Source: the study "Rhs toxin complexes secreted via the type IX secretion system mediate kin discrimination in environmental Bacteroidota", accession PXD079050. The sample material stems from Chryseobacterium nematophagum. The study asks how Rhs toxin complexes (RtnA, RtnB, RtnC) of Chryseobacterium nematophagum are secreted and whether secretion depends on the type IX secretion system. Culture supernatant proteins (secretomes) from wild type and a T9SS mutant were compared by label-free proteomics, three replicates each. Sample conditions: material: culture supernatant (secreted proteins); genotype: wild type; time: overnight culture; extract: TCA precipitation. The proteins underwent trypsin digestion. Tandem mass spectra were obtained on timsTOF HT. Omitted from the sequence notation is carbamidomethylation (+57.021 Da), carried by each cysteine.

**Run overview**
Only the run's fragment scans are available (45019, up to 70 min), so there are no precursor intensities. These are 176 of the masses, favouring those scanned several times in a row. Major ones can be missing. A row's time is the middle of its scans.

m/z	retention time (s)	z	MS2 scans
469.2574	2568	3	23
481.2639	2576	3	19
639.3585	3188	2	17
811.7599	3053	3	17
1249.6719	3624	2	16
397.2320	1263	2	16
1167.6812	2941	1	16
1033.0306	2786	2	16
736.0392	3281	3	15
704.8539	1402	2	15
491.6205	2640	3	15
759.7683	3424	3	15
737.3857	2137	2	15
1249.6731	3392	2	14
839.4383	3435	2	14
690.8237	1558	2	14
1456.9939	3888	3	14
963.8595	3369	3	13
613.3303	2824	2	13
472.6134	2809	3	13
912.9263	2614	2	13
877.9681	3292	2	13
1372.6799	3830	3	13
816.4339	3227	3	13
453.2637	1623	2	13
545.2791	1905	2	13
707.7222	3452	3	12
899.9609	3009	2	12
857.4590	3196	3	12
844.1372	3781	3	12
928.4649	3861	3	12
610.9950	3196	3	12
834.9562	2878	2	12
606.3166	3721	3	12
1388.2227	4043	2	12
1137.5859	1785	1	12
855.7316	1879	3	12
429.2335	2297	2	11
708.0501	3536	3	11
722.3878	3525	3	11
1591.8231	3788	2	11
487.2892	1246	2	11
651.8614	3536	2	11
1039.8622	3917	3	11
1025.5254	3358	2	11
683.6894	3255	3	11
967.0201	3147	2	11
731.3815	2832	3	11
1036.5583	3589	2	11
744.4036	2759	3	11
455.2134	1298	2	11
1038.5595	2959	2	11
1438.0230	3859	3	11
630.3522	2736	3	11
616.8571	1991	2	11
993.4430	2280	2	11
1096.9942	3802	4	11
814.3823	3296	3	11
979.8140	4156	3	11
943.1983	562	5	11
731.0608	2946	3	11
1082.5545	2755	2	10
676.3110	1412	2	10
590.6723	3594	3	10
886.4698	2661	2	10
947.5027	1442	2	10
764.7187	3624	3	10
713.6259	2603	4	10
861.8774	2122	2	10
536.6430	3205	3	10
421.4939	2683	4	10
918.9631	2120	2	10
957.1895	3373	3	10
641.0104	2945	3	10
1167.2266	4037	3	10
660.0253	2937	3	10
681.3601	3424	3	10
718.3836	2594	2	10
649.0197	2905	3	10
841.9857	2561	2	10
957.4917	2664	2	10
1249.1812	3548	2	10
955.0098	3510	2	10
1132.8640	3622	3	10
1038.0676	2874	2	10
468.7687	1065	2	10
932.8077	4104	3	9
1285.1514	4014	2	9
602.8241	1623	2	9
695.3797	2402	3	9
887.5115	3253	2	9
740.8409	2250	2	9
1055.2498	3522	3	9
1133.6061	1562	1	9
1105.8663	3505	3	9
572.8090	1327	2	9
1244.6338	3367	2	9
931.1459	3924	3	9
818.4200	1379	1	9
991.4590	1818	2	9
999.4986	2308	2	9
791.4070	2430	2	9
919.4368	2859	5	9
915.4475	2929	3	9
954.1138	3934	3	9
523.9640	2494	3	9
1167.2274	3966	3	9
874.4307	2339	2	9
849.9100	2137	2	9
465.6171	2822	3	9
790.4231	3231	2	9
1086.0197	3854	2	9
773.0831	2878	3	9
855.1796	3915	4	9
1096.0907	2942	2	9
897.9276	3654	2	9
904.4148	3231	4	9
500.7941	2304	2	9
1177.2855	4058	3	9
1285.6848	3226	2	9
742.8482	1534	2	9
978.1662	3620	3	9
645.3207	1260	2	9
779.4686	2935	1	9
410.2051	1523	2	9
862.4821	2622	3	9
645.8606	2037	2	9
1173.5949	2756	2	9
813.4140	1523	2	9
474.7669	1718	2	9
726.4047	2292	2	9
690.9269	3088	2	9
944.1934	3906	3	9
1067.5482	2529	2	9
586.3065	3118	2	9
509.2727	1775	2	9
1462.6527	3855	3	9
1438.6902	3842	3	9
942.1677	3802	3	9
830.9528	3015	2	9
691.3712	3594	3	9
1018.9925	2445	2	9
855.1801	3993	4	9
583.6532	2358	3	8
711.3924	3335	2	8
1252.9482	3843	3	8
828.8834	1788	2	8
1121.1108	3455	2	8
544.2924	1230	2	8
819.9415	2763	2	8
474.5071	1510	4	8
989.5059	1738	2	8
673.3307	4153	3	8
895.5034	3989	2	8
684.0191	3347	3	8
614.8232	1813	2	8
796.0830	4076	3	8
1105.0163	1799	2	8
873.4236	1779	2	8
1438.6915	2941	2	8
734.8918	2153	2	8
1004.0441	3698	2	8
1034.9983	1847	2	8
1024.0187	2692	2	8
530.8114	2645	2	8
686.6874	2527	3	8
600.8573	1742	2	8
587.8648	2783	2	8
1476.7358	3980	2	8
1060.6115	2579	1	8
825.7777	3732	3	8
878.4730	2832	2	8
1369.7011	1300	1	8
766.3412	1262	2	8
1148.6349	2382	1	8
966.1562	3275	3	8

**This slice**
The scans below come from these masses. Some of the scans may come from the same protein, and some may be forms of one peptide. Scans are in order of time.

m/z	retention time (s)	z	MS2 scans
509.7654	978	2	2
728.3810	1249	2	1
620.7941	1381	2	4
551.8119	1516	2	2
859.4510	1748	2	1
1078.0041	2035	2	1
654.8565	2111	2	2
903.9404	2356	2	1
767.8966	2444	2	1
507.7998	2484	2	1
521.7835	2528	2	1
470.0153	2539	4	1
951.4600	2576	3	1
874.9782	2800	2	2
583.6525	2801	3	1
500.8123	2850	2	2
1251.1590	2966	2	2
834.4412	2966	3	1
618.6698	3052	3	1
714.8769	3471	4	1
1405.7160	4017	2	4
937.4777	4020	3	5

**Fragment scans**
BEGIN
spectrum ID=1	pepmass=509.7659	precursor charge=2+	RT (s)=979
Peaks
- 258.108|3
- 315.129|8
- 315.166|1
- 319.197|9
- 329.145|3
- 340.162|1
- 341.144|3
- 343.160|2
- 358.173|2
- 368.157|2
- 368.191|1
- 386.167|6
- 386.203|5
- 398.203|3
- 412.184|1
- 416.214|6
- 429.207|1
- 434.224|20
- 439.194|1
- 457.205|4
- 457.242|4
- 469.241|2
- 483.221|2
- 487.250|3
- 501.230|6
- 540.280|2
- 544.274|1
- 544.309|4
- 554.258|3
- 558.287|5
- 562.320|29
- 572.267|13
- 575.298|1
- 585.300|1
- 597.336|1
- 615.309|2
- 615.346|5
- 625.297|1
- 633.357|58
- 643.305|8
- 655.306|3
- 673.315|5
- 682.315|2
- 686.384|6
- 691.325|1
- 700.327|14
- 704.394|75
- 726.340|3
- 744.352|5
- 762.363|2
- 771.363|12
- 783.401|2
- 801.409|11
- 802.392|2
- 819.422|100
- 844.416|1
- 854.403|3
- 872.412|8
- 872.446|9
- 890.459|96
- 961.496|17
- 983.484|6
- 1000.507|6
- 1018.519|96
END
Call: GAADAAKDATK
ID confidence: 0.99
Labelled peaks: 819.422 -> y8; 1018.519 -> p; 890.459 -> y9; 704.394 -> y7; 633.357 -> y6; 562.320 -> y5; 434.224 -> y4; 961.496 -> y10; 700.327 -> b8; 771.363 -> b9; 801.409 -> y8-H2O; 872.446 -> y9-H2O; 319.197 -> y3; 872.412 -> b10; 315.129 -> b4; 686.384 -> y7-H2O; 386.167 -> b5; 416.214 -> y4-H2O; 386.203 -> internal DAAK; 615.346 -> y6-H2O; 457.205 -> b6; 544.309 -> y5-H2O; 854.403 -> b10-H2O; 258.108 -> internal AAD; 329.145 -> internal AADA; 358.173 -> a5; 682.315 -> b8-H2O; 368.157 -> b5-H2O; 802.392 -> y8-NH3; 585.300 -> b7; 439.194 -> b6-H2O; 844.416 -> a10; 429.207 -> a6; 315.166 -> internal AKD

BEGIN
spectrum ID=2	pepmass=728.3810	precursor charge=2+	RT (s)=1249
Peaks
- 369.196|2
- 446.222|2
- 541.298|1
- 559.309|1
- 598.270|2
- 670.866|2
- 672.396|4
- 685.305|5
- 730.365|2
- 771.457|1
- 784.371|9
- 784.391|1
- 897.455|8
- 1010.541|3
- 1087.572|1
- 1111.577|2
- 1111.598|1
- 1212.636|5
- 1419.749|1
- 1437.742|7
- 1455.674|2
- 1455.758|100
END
Call: DKTTLIVSNDHGR
ID confidence: 0.99
Labelled peaks: 1455.758 -> p; 784.371 -> y7; 897.455 -> y8; 685.305 -> y6; 1212.636 -> y11; 672.396 -> b6; 1010.541 -> y9; 1111.577 -> y10; 670.866 -> y12²⁺; 369.196 -> y3; 446.222 -> b4; 598.270 -> y5; 541.298 -> b5-H2O; 771.457 -> b7; 559.309 -> b5; 1087.572 -> b10

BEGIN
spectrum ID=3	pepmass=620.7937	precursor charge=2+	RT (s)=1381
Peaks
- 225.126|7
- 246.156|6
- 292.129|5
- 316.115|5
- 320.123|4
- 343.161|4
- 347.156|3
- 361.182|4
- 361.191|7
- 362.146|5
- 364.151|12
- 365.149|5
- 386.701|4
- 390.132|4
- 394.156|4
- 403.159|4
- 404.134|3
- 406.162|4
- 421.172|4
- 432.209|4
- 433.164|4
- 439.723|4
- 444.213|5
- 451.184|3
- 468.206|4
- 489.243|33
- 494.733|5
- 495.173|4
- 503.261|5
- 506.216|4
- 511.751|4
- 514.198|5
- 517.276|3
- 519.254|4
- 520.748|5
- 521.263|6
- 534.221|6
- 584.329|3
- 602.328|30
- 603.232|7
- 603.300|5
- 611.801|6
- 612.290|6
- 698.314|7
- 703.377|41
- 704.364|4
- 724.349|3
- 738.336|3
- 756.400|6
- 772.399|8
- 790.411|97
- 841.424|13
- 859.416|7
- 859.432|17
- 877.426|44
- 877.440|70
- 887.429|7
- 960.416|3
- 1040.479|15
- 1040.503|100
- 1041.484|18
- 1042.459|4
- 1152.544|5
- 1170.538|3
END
Call: SEFSHKGTYGK
ID confidence: 0.35
Labelled peaks: 790.411 -> y7; 877.440 -> y8; 859.432 -> y8-H2O; 364.151 -> b3; 772.399 -> y7-H2O; 698.314 -> b6-H2O; 612.290 -> p-NH3²⁺; 611.801 -> p-H2O²⁺; 433.164 -> b4-H2O; 386.701 -> y7-H2O²⁺; 451.184 -> b4

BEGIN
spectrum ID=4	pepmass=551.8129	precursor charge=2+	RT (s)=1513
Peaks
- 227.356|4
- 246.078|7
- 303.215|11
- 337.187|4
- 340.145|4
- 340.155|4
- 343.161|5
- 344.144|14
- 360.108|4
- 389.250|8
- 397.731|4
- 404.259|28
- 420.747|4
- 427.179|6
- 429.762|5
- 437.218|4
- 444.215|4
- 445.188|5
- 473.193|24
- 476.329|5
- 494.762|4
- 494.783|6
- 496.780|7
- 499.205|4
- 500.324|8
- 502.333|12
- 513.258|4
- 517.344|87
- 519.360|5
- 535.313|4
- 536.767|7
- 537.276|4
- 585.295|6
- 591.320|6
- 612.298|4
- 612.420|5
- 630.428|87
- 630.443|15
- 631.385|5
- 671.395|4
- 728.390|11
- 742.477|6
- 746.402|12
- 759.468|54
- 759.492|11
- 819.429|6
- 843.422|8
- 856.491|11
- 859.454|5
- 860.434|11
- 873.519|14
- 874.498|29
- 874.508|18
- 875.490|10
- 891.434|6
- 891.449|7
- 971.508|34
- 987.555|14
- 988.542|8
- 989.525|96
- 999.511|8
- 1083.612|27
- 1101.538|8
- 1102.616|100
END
Call: DDIEIEKIK
ID confidence: 0.85
Runners-up: DIDEIEKIK (0.05)
The peaks leave doubt about the order of one residue pair.
Labelled peaks (top candidate): 1102.616 -> p; 630.428 -> y5; 517.344 -> y4; 759.468 -> y6; 473.193 -> b4; 344.144 -> b3; 843.422 -> b7; 612.420 -> y5-H2O

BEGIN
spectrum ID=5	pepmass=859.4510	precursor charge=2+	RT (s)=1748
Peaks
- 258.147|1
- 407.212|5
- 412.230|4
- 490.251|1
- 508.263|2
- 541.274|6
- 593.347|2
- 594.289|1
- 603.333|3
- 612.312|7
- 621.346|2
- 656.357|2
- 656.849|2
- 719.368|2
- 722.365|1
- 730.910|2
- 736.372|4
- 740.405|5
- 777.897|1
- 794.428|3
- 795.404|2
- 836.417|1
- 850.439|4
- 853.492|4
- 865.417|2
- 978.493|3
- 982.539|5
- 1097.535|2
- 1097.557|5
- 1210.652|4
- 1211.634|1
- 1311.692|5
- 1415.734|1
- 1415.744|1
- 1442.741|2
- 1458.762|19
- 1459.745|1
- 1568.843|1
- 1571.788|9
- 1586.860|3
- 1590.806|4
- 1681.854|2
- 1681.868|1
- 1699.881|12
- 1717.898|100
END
Call: MKFTIDEIKAEHQK
ID confidence: 0.99
Labelled peaks: 1717.898 -> p; 1458.762 -> y12; 1571.788 -> b13; 612.312 -> y5; 541.274 -> y4; 982.539 -> y8; 740.405 -> y6; 1097.557 -> y9; 1311.692 -> y11; 407.212 -> b3; 850.439 -> p-H2O²⁺; 853.492 -> y7; 412.230 -> y3; 1210.652 -> y10; 736.372 -> b6; 1586.860 -> y13; 603.333 -> b5-H2O; 978.493 -> b8; 865.417 -> b7; 656.357 -> y11²⁺; 508.263 -> b4; 621.346 -> b5; 593.347 -> a5; 1568.843 -> y13-H2O; 722.365 -> b12²⁺; 490.251 -> b4-H2O; 258.147 -> y2-NH3; 777.897 -> b13-NH3²⁺

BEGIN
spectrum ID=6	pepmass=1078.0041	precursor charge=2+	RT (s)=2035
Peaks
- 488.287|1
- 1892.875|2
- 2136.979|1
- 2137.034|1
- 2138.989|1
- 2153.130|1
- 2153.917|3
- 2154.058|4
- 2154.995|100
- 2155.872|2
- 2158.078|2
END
Call: FDNQKTDADQIFEDNNIK
ID confidence: 0.60
Labelled peaks: 2154.995 -> p; 1892.875 -> y16; 488.287 -> y4

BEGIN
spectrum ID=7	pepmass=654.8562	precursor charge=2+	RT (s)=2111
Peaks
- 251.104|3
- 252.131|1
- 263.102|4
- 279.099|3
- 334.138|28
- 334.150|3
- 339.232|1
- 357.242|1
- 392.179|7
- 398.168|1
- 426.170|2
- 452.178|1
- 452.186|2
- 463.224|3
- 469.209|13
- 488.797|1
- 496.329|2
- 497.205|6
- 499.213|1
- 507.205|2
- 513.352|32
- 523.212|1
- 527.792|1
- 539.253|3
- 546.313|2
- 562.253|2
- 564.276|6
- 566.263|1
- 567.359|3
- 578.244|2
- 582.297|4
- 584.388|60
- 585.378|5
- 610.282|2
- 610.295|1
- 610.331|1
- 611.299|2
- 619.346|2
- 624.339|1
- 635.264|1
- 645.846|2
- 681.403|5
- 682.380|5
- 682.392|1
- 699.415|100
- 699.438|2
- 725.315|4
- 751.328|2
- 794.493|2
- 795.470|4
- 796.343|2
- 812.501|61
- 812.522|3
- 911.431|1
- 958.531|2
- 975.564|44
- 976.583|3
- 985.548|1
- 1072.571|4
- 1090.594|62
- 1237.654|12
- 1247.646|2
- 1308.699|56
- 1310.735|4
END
Call: AFDYLDAPIKR
ID confidence: 0.99
Labelled peaks: 699.415 -> y6; 1090.594 -> y9; 812.501 -> y7; 584.388 -> y5; 1308.699 -> p; 975.564 -> y8; 513.352 -> y4; 334.138 -> b3; 469.209 -> a4; 1237.654 -> y10; 497.205 -> b4; 681.403 -> y6-H2O; 1072.571 -> y9-H2O; 263.102 -> internal FD; 795.470 -> y7-NH3; 582.297 -> a5; 725.315 -> b6; 251.104 -> internal DY-CO; 279.099 -> internal DY; 539.253 -> internal FDYL; 567.359 -> y5-NH3; 645.846 -> p-H2O²⁺; 610.282 -> b5; 796.343 -> b7; 958.531 -> y8-NH3; 794.493 -> y7-H2O; 496.329 -> y4-NH3; 610.331 -> y10-H2O²⁺; 682.392 -> y6-NH3

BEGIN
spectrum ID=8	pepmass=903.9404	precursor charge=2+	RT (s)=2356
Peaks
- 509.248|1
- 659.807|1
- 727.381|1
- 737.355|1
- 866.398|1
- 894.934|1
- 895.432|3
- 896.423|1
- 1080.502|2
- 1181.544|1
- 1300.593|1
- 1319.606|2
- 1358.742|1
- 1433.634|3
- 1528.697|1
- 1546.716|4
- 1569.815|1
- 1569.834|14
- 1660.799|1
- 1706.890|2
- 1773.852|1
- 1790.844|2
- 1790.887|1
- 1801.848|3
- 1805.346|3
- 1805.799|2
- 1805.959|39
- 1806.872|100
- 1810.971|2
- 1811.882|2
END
Call: FIIDHTDVEEVYNGR
ID confidence: 0.90
Labelled peaks: 1806.872 -> p; 1546.716 -> y13; 895.432 -> p-NH3²⁺; 1433.634 -> y12; 1080.502 -> y9; 894.934 -> p-H2O²⁺; 1181.544 -> y10; 659.807 -> y11²⁺; 509.248 -> y4; 866.398 -> y7; 1300.593 -> y11-H2O; 737.355 -> y6; 727.381 -> b6; 1528.697 -> y13-H2O

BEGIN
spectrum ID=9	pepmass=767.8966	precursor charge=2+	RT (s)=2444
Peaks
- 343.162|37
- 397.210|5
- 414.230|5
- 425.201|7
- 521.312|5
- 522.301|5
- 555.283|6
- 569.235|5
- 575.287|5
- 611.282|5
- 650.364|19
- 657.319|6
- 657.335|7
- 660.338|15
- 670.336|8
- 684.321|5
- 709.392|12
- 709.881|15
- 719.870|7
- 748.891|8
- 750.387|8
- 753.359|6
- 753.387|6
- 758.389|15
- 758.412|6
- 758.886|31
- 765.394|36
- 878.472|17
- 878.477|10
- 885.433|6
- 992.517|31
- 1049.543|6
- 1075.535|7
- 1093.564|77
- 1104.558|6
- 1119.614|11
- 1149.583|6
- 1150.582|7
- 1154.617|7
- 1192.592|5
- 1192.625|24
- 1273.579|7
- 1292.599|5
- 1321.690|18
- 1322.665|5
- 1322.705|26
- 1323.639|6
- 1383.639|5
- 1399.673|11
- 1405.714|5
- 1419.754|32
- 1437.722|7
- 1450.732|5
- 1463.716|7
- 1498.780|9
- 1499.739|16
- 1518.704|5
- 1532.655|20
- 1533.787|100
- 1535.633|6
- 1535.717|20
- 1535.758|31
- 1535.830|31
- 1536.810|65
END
Call: VNEVTNLDQFTVR
ID confidence: 0.99
Labelled peaks: 1093.564 -> y9; 343.162 -> b3; 765.394 -> y6; 992.517 -> y8; 758.886 -> p-H2O²⁺; 1192.625 -> y10; 650.364 -> y5; 1321.690 -> y11; 878.472 -> y7; 425.201 -> b4-NH3; 753.387 -> b7-NH3; 885.433 -> b8; 657.319 -> b6; 522.301 -> y4

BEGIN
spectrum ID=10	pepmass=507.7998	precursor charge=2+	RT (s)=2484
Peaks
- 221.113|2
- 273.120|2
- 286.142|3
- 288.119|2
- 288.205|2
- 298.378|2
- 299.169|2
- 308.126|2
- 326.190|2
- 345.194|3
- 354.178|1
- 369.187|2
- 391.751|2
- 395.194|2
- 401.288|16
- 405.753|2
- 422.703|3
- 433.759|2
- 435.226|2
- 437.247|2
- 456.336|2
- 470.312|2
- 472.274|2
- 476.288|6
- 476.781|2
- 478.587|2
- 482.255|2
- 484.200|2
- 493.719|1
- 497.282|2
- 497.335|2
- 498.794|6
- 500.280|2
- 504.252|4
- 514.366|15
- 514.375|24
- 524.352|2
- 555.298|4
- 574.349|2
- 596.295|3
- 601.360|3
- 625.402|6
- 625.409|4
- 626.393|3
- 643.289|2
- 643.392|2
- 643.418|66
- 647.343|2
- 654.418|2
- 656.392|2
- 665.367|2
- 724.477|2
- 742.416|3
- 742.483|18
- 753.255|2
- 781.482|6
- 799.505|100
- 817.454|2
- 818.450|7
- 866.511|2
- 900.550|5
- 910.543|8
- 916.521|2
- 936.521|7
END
Call: NTGVELLLR
ID confidence: 0.99
Labelled peaks: 799.505 -> y7; 643.418 -> y5; 514.375 -> y4; 742.483 -> y6; 401.288 -> y3; 498.794 -> p-H2O²⁺; 625.402 -> y5-H2O; 900.550 -> y8; 286.142 -> internal GVE; 626.393 -> y5-NH3; 288.205 -> y2; 484.200 -> b5-NH3; 724.477 -> y6-H2O; 273.120 -> b3; 354.178 -> b4-H2O

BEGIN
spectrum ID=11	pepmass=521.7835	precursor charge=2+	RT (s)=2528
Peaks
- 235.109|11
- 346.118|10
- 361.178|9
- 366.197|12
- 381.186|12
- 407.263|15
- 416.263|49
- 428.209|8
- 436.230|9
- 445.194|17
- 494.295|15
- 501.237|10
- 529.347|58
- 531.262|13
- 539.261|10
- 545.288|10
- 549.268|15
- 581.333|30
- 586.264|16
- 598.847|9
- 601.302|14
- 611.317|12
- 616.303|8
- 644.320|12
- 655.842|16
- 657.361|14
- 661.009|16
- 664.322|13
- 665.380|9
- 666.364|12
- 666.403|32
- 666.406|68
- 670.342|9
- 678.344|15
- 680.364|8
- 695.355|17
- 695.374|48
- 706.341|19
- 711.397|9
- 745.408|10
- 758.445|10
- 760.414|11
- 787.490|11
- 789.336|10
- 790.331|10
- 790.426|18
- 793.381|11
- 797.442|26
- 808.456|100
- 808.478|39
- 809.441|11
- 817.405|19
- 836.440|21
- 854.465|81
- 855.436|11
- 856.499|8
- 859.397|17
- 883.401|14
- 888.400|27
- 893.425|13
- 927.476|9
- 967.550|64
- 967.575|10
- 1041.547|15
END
Call: SFLNSSFIK
ID confidence: 0.99
Labelled peaks: 808.456 -> y7; 695.374 -> y6; 581.333 -> y5; 407.263 -> y3; 494.295 -> y4; 678.344 -> y6-NH3; 549.268 -> b5; 531.262 -> b5-H2O; 235.109 -> b2

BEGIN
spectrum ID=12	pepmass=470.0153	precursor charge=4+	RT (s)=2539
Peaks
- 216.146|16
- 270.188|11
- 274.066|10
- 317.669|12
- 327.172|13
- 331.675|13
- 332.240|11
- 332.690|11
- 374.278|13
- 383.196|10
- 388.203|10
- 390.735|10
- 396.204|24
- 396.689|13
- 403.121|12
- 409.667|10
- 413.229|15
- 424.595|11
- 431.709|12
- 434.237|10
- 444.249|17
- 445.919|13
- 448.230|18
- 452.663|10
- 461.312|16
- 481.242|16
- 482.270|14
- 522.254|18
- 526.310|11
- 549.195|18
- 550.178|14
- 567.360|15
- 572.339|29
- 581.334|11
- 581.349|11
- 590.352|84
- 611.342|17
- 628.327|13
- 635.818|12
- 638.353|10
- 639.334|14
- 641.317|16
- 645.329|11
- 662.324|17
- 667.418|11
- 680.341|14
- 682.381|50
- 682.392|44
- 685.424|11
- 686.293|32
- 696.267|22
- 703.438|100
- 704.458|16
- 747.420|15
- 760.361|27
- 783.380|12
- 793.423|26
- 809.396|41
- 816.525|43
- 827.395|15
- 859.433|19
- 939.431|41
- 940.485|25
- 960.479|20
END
Call: TVRPLDYDTILESVKK
ID confidence: 0.99
Labelled peaks: 703.438 -> y6; 590.352 -> y5; 682.392 -> b6; 816.525 -> y7; 572.339 -> y5-H2O; 793.423 -> b14-NH3²⁺; 960.479 -> b8; 522.254 -> b9-H2O²⁺; 444.249 -> internal ESVK; 461.312 -> y4; 567.360 -> b5; 374.278 -> y3; 332.690 -> b6-H2O²⁺; 685.424 -> y6-H2O

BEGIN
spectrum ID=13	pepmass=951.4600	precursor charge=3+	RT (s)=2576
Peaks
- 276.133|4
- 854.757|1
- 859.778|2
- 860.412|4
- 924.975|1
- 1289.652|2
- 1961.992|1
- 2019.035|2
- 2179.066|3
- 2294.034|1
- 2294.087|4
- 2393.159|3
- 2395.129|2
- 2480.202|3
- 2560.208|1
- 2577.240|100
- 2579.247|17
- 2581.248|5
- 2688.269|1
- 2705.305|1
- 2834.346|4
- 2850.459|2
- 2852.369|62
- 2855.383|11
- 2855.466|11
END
Call: FQPSVDCGINGNGSGFREDAVTVLNAK
ID confidence: 0.90
Labelled peaks: 2577.240 -> y25; 2852.369 -> p; 276.133 -> b2; 2294.087 -> y22; 2393.159 -> y23; 2480.202 -> y24; 2179.066 -> y21; 2019.035 -> y20; 2705.305 -> y26; 924.975 -> y18²⁺; 1961.992 -> y19; 2688.269 -> b26-H2O; 2560.208 -> y25-NH3

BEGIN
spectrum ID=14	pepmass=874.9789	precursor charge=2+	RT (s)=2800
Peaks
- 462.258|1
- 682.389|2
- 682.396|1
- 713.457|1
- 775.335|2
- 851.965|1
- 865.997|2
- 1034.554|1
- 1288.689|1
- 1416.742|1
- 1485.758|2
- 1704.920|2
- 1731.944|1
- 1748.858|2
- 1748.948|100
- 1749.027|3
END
Call: TVRPLDYDTILESVK
ID confidence: 0.60
Labelled peaks: 1748.948 -> p; 1485.758 -> b13-H2O; 682.389 -> b6; 462.258 -> y4; 1416.742 -> b12

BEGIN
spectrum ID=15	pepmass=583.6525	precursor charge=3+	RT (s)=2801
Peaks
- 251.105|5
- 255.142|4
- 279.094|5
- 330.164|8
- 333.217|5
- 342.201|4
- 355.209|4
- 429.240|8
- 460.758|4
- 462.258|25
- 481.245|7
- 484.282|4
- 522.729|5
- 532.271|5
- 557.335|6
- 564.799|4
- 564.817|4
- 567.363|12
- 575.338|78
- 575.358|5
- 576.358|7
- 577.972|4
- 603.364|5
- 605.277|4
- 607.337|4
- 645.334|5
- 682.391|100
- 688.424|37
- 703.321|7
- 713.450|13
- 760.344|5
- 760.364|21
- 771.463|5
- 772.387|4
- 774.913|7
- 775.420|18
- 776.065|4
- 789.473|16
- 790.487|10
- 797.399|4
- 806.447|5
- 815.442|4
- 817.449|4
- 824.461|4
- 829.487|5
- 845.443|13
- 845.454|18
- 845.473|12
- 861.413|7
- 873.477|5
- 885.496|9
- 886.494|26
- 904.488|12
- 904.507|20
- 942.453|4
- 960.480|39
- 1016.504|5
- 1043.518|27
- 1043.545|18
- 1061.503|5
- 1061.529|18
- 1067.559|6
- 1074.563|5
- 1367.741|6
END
Relative to scan 12, the neutral mass is about 128.10 Da lighter. The peaks in common include that scan's b5, b6 and b8. Shifted by that mass: scan 12's y4 to 333.217 (y3 here), y5 to 462.258 (y4 here), y6 to 575.338 (y5 here), y7 to 688.424 (y6 here).
Call: TVRPLDYDTILESVK
ID confidence: 0.99
Labelled peaks: 682.391 -> b6; 575.338 -> y5; 960.480 -> b8; 688.424 -> y6; 1043.518 -> b9-H2O; 886.494 -> y8-H2O; 462.258 -> y4; 904.507 -> y8; 845.454 -> b7; 1061.529 -> b9; 789.473 -> y7; 567.363 -> b5; 330.164 -> internal DTI; 774.913 -> y13²⁺; 557.335 -> y5-H2O; 1067.559 -> y9; 771.463 -> y7-H2O; 333.217 -> y3; 577.972 -> p-NH3³⁺; 824.461 -> y14²⁺; 815.442 -> y14-H2O²⁺

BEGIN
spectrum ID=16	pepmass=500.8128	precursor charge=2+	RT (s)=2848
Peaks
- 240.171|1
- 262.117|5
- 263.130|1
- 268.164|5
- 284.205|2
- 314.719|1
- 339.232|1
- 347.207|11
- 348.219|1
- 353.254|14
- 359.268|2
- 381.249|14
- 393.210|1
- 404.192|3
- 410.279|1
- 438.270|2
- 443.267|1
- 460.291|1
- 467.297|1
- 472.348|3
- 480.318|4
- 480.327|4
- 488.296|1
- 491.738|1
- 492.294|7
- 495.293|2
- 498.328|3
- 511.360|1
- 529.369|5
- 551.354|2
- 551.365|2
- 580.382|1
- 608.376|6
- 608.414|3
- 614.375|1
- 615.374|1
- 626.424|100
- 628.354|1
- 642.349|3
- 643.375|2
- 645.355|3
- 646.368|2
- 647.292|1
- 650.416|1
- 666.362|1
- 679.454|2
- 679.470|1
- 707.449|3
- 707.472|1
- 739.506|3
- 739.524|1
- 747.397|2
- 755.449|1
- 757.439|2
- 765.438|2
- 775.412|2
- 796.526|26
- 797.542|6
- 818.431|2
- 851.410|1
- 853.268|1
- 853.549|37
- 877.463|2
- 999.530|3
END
Call: FGGLPGLIVK
ID confidence: 0.99
Labelled peaks: 626.424 -> y6; 853.549 -> y9; 796.526 -> y8; 381.249 -> internal LPGL; 492.294 -> p-NH3²⁺; 268.164 -> internal GLP; 262.117 -> b3; 529.369 -> y5; 480.318 -> internal PGLIV; 739.506 -> y7; 642.349 -> b7; 472.348 -> y4; 359.268 -> y3; 755.449 -> b8

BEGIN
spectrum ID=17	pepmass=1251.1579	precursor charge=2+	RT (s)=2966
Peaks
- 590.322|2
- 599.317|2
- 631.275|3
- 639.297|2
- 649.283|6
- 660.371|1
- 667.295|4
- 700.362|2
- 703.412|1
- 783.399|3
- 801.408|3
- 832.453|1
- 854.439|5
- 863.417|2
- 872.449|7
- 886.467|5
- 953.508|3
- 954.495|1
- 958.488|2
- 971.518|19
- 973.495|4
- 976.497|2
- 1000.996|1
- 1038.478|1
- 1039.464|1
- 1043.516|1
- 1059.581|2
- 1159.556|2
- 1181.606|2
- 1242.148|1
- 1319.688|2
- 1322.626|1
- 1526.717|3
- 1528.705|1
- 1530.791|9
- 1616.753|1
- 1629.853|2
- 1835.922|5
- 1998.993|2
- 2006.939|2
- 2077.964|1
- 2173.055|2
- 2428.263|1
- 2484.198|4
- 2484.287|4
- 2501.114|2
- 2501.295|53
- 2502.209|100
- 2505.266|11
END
Call: AVAAQSATTAVPNPYGGLEILSNTR
ID confidence: 0.90
Labelled peaks: 2501.295 -> p; 971.518 -> b11; 1530.791 -> y14; 872.449 -> b10; 854.439 -> b10-H2O; 953.508 -> b11-H2O; 783.399 -> b9-H2O; 801.408 -> b9; 1629.853 -> y15; 590.322 -> y5; 599.317 -> b7; 1059.581 -> y10; 700.362 -> b8; 1319.688 -> y12; 832.453 -> y7; 703.412 -> y6; 954.495 -> b11-NH3; 1242.148 -> p-H2O²⁺
Probable second peptide in the scan: ESISSYPVLGFYDASPENTQVAK [z=2] - 660.371 -> y6; 667.295 -> b6; 863.417 -> b8; 886.467 -> y8; 973.495 -> y9; 976.497 -> b9; 1159.556 -> y11; 1322.626 -> y12; 1526.717 -> y14; 1616.753 -> b15; 1835.922 -> y17; 1998.993 -> y18; 2173.055 -> y20

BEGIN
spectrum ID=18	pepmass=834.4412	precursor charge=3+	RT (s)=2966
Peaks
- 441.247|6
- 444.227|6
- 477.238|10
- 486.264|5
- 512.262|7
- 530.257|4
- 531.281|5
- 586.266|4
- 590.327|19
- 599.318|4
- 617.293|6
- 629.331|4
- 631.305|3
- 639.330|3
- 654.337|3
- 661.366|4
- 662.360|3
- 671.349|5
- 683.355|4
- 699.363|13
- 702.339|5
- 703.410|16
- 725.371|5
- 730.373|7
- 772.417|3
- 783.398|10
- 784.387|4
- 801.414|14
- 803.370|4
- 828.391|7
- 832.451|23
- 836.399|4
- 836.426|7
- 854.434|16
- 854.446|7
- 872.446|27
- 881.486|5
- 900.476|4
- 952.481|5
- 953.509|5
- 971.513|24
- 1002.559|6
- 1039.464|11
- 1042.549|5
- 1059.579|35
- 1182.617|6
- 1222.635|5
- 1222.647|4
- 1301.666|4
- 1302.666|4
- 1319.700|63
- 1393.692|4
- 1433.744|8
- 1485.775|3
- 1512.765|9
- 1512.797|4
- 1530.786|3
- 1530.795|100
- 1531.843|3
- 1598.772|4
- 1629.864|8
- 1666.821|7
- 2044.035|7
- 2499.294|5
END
The same neutral mass as scan 17, at another charge and at about the same time. Recurring here: scan 17's b11, y5, y6, y7, y10, y12, y14 and y15.
Call: AVAAQSATTAVPNPYGGLEILSNTR
ID confidence: 0.99
Labelled peaks: 1530.795 -> y14; 1319.700 -> y12; 1059.579 -> y10; 872.446 -> b10; 971.513 -> b11; 832.451 -> y7; 590.327 -> y5; 703.410 -> y6; 854.434 -> b10-H2O; 801.414 -> b9; 477.238 -> y4; 783.398 -> b9-H2O; 1512.765 -> y14-H2O; 1433.744 -> y13; 1629.864 -> y15; 2044.035 -> y20-NH3; 1002.559 -> y9; 617.293 -> internal PYGGLE; 441.247 -> b5; 1182.617 -> b13; 1042.549 -> y10-NH3; 953.509 -> b11-H2O; 599.318 -> b7; 1222.647 -> y11; 1302.666 -> y12-NH3; 586.266 -> internal PNPYGG; 784.387 -> b9-NH3

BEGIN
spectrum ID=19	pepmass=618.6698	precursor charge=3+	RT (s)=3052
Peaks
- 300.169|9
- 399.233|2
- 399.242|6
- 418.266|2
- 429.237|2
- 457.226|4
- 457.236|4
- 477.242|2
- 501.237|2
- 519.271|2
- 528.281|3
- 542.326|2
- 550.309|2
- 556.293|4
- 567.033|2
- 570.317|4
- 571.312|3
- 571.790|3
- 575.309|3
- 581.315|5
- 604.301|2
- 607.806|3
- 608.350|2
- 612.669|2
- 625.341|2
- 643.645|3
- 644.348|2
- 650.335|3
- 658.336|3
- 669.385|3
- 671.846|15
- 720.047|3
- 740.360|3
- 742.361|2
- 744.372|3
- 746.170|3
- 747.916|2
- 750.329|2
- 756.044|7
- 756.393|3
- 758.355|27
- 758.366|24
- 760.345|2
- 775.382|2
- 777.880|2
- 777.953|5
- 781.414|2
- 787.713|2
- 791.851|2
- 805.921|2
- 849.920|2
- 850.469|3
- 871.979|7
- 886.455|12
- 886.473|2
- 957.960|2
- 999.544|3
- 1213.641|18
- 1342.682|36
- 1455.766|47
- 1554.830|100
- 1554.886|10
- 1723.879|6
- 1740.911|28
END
Call: IWVLEDVLKPGNMPSR
ID confidence: 0.99
Labelled peaks: 1554.830 -> y14; 1455.766 -> y13; 1342.682 -> y12; 1740.911 -> y15; 758.366 -> y7; 1213.641 -> y11; 671.846 -> y12²⁺; 886.455 -> y8; 300.169 -> b2; 1723.879 -> y15-NH3; 399.242 -> b3; 999.544 -> y9; 740.360 -> y7-H2O; 756.393 -> b6; 528.281 -> internal WVLE; 612.669 -> p-H2O³⁺

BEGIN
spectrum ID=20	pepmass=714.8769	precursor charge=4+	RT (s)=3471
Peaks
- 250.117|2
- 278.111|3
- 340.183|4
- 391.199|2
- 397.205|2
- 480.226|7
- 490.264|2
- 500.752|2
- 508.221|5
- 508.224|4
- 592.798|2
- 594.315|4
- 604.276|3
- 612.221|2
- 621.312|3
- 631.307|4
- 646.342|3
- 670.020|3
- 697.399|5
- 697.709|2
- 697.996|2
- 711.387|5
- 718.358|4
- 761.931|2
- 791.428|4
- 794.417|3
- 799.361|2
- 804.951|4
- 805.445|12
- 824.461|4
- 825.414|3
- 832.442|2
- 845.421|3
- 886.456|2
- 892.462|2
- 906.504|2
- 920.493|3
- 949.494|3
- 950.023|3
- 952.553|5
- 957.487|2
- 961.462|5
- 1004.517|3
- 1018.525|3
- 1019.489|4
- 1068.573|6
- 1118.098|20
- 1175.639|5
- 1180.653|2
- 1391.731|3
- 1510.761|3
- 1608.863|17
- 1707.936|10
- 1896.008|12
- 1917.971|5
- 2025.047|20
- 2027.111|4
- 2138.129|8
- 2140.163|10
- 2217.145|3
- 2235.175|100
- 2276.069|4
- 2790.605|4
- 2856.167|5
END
Call: none found

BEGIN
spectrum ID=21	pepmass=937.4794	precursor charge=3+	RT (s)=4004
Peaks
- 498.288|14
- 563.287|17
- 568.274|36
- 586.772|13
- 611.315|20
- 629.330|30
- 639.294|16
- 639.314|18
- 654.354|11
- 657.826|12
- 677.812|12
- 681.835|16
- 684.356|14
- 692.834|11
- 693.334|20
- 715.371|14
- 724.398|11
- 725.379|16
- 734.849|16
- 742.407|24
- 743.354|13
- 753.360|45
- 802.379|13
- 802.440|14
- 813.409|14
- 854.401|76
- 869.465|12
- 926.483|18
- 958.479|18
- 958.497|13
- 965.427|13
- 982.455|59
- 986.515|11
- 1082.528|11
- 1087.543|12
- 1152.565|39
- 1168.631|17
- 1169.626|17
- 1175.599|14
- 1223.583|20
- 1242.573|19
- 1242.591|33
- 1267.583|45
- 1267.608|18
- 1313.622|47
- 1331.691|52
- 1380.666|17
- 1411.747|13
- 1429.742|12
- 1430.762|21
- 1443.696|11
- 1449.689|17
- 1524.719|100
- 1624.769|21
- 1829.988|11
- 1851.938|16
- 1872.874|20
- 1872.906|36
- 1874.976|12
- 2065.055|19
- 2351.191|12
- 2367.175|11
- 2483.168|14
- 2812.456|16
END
Call: GVSSLNALTDPLYVIDGLQTNATEYR
ID confidence: 0.99
Labelled peaks: 854.401 -> y7; 982.455 -> y8; 1331.691 -> b13; 753.360 -> y6; 1267.583 -> y11; 1152.565 -> y10; 568.274 -> y4; 629.330 -> b7; 742.407 -> b8; 1430.762 -> b14; 1624.769 -> y14-H2O; 611.315 -> b7-H2O; 958.479 -> b10; 639.314 -> y5; 1380.666 -> y12; 1169.626 -> b12 13C; 1168.631 -> b12; 725.379 -> b8-NH3; 681.835 -> y12-H2O²⁺; 813.409 -> y14-NH3²⁺; 1175.599 -> y21-NH3²⁺; 965.427 -> y8-NH3; 724.398 -> b8-H2O; 2367.175 -> y21; 1082.528 -> y19-H2O²⁺

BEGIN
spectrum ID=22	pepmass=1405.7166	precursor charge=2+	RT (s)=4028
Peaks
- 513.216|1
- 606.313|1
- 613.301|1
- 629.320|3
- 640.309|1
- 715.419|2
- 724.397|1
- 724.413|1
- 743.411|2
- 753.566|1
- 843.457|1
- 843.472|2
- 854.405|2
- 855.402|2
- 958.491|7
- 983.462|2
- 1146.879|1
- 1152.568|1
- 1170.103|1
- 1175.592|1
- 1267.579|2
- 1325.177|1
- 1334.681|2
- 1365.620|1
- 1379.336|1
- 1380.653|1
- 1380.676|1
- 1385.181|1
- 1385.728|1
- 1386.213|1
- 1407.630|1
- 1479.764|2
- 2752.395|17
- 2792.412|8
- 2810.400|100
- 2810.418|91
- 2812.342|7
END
Same neutral mass as scan 21, in a different charge state and at about the same time. Recurring here: scan 21's b7, b10, y7, y10, y11 and y12.
Call: GVSSLNALTDPLYVIDGLQTNATEYR
ID confidence: 0.90
Labelled peaks: 2810.418 -> p; 958.491 -> b10; 629.320 -> b7; 1479.764 -> y13; 1267.579 -> y11; 854.405 -> y7; 843.457 -> b9; 1152.568 -> y10; 1380.676 -> y12; 724.397 -> b8-H2O; 1175.592 -> y21-NH3²⁺

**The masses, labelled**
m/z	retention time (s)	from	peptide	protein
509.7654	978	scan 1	GAADAAKDATK	Entericidin EcnAB (A0A3M7TBW9)
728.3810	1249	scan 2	DKTTLIVSNDHGR	Sulfatase (A0A3M7LBF3)
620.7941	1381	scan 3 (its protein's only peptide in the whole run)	SEFSHKGTYGK (only a guess)	nnrE, if the peptide is right (rests on one peptide)
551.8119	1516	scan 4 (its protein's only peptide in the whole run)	DDIEIEKIK	Uncharacterized protein (A0A3M7TLW3) (rests on one peptide)
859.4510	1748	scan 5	MKFTIDEIKAEHQK	DUF1398 domain-containing protein (A0A3M7TIM4)
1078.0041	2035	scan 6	FDNQKTDADQIFEDNNIK (uncertain)	Iron-sulfur cluster assembly accessory protein (A0A3M7LFD5), if the peptide is right
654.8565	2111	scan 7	AFDYLDAPIKR	Pyruvate dehydrogenase complex E1 component subunit beta (A0A3M7THD6)
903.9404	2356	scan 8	FIIDHTDVEEVYNGR	N-acetyltransferase (A0A3M7LAT5)
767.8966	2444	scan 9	VNEVTNLDQFTVR	DUF1398 domain-containing protein (A0A3M7TIM4)
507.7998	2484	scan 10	NTGVELLLR	SusC/RagA family TonB-linked outer membrane protein (A0A3M7LG26)
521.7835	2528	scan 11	SFLNSSFIK	SusC/RagA family TonB-linked outer membrane protein (A0A3M7LG26)
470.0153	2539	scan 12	TVRPLDYDTILESVKK	Pyruvate dehydrogenase complex E1 component subunit beta (A0A3M7THD6)
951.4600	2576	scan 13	FQPSVDCGINGNGSGFREDAVTVLNAK	Sulfatase (A0A3M7LBF3)
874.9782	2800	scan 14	TVRPLDYDTILESVK (uncertain)	Pyruvate dehydrogenase complex E1 component subunit beta (A0A3M7THD6), if the peptide is right
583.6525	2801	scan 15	TVRPLDYDTILESVK	Pyruvate dehydrogenase complex E1 component subunit beta (A0A3M7THD6)
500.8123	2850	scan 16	FGGLPGLIVK	GLPGLI family protein (A0A3M7TBW0)
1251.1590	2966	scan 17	AVAAQSATTAVPNPYGGLEILSNTR	SusC/RagA family TonB-linked outer membrane protein (A0A3M7LG26)
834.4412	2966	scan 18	AVAAQSATTAVPNPYGGLEILSNTR	SusC/RagA family TonB-linked outer membrane protein (A0A3M7LG26)
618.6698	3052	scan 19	IWVLEDVLKPGNMPSR	SusC/RagA family TonB-linked outer membrane protein (A0A3M7LG26)
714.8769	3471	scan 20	unassigned	-
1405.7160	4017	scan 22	GVSSLNALTDPLYVIDGLQTNATEYR	SusC/RagA family TonB-linked outer membrane protein (A0A3M7LG26)
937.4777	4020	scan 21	GVSSLNALTDPLYVIDGLQTNATEYR	SusC/RagA family TonB-linked outer membrane protein (A0A3M7LG26)

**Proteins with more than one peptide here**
- Scans 2 and 13: 2 peptides of Sulfatase (D1632_07005, A0A3M7LBF3). These scans cover residues 153-179 and 235-247 of its 319 residues.
- Scans 5 and 9: 2 peptides of DUF1398 domain-containing protein (D1631_09055, A0A3M7TIM4). These scans cover residues 1-14 and 66-78 of its 131 residues.
- Scans 7, 12 and 15: 3 peptides of Pyruvate dehydrogenase complex E1 component subunit beta (D1631_06545, A0A3M7THD6). These scans cover residues 237-252 and 280-290 of its 326 residues. Scan 14 may belong here too.
- Scans 10, 11, 17, 18, 19, 21 and 22: 5 peptides of SusC/RagA family TonB-linked outer membrane protein (D1632_03595, A0A3M7LG26). These scans cover residues 105-130, 359-374, 422-446, 707-715 and 907-915 of its 962 residues.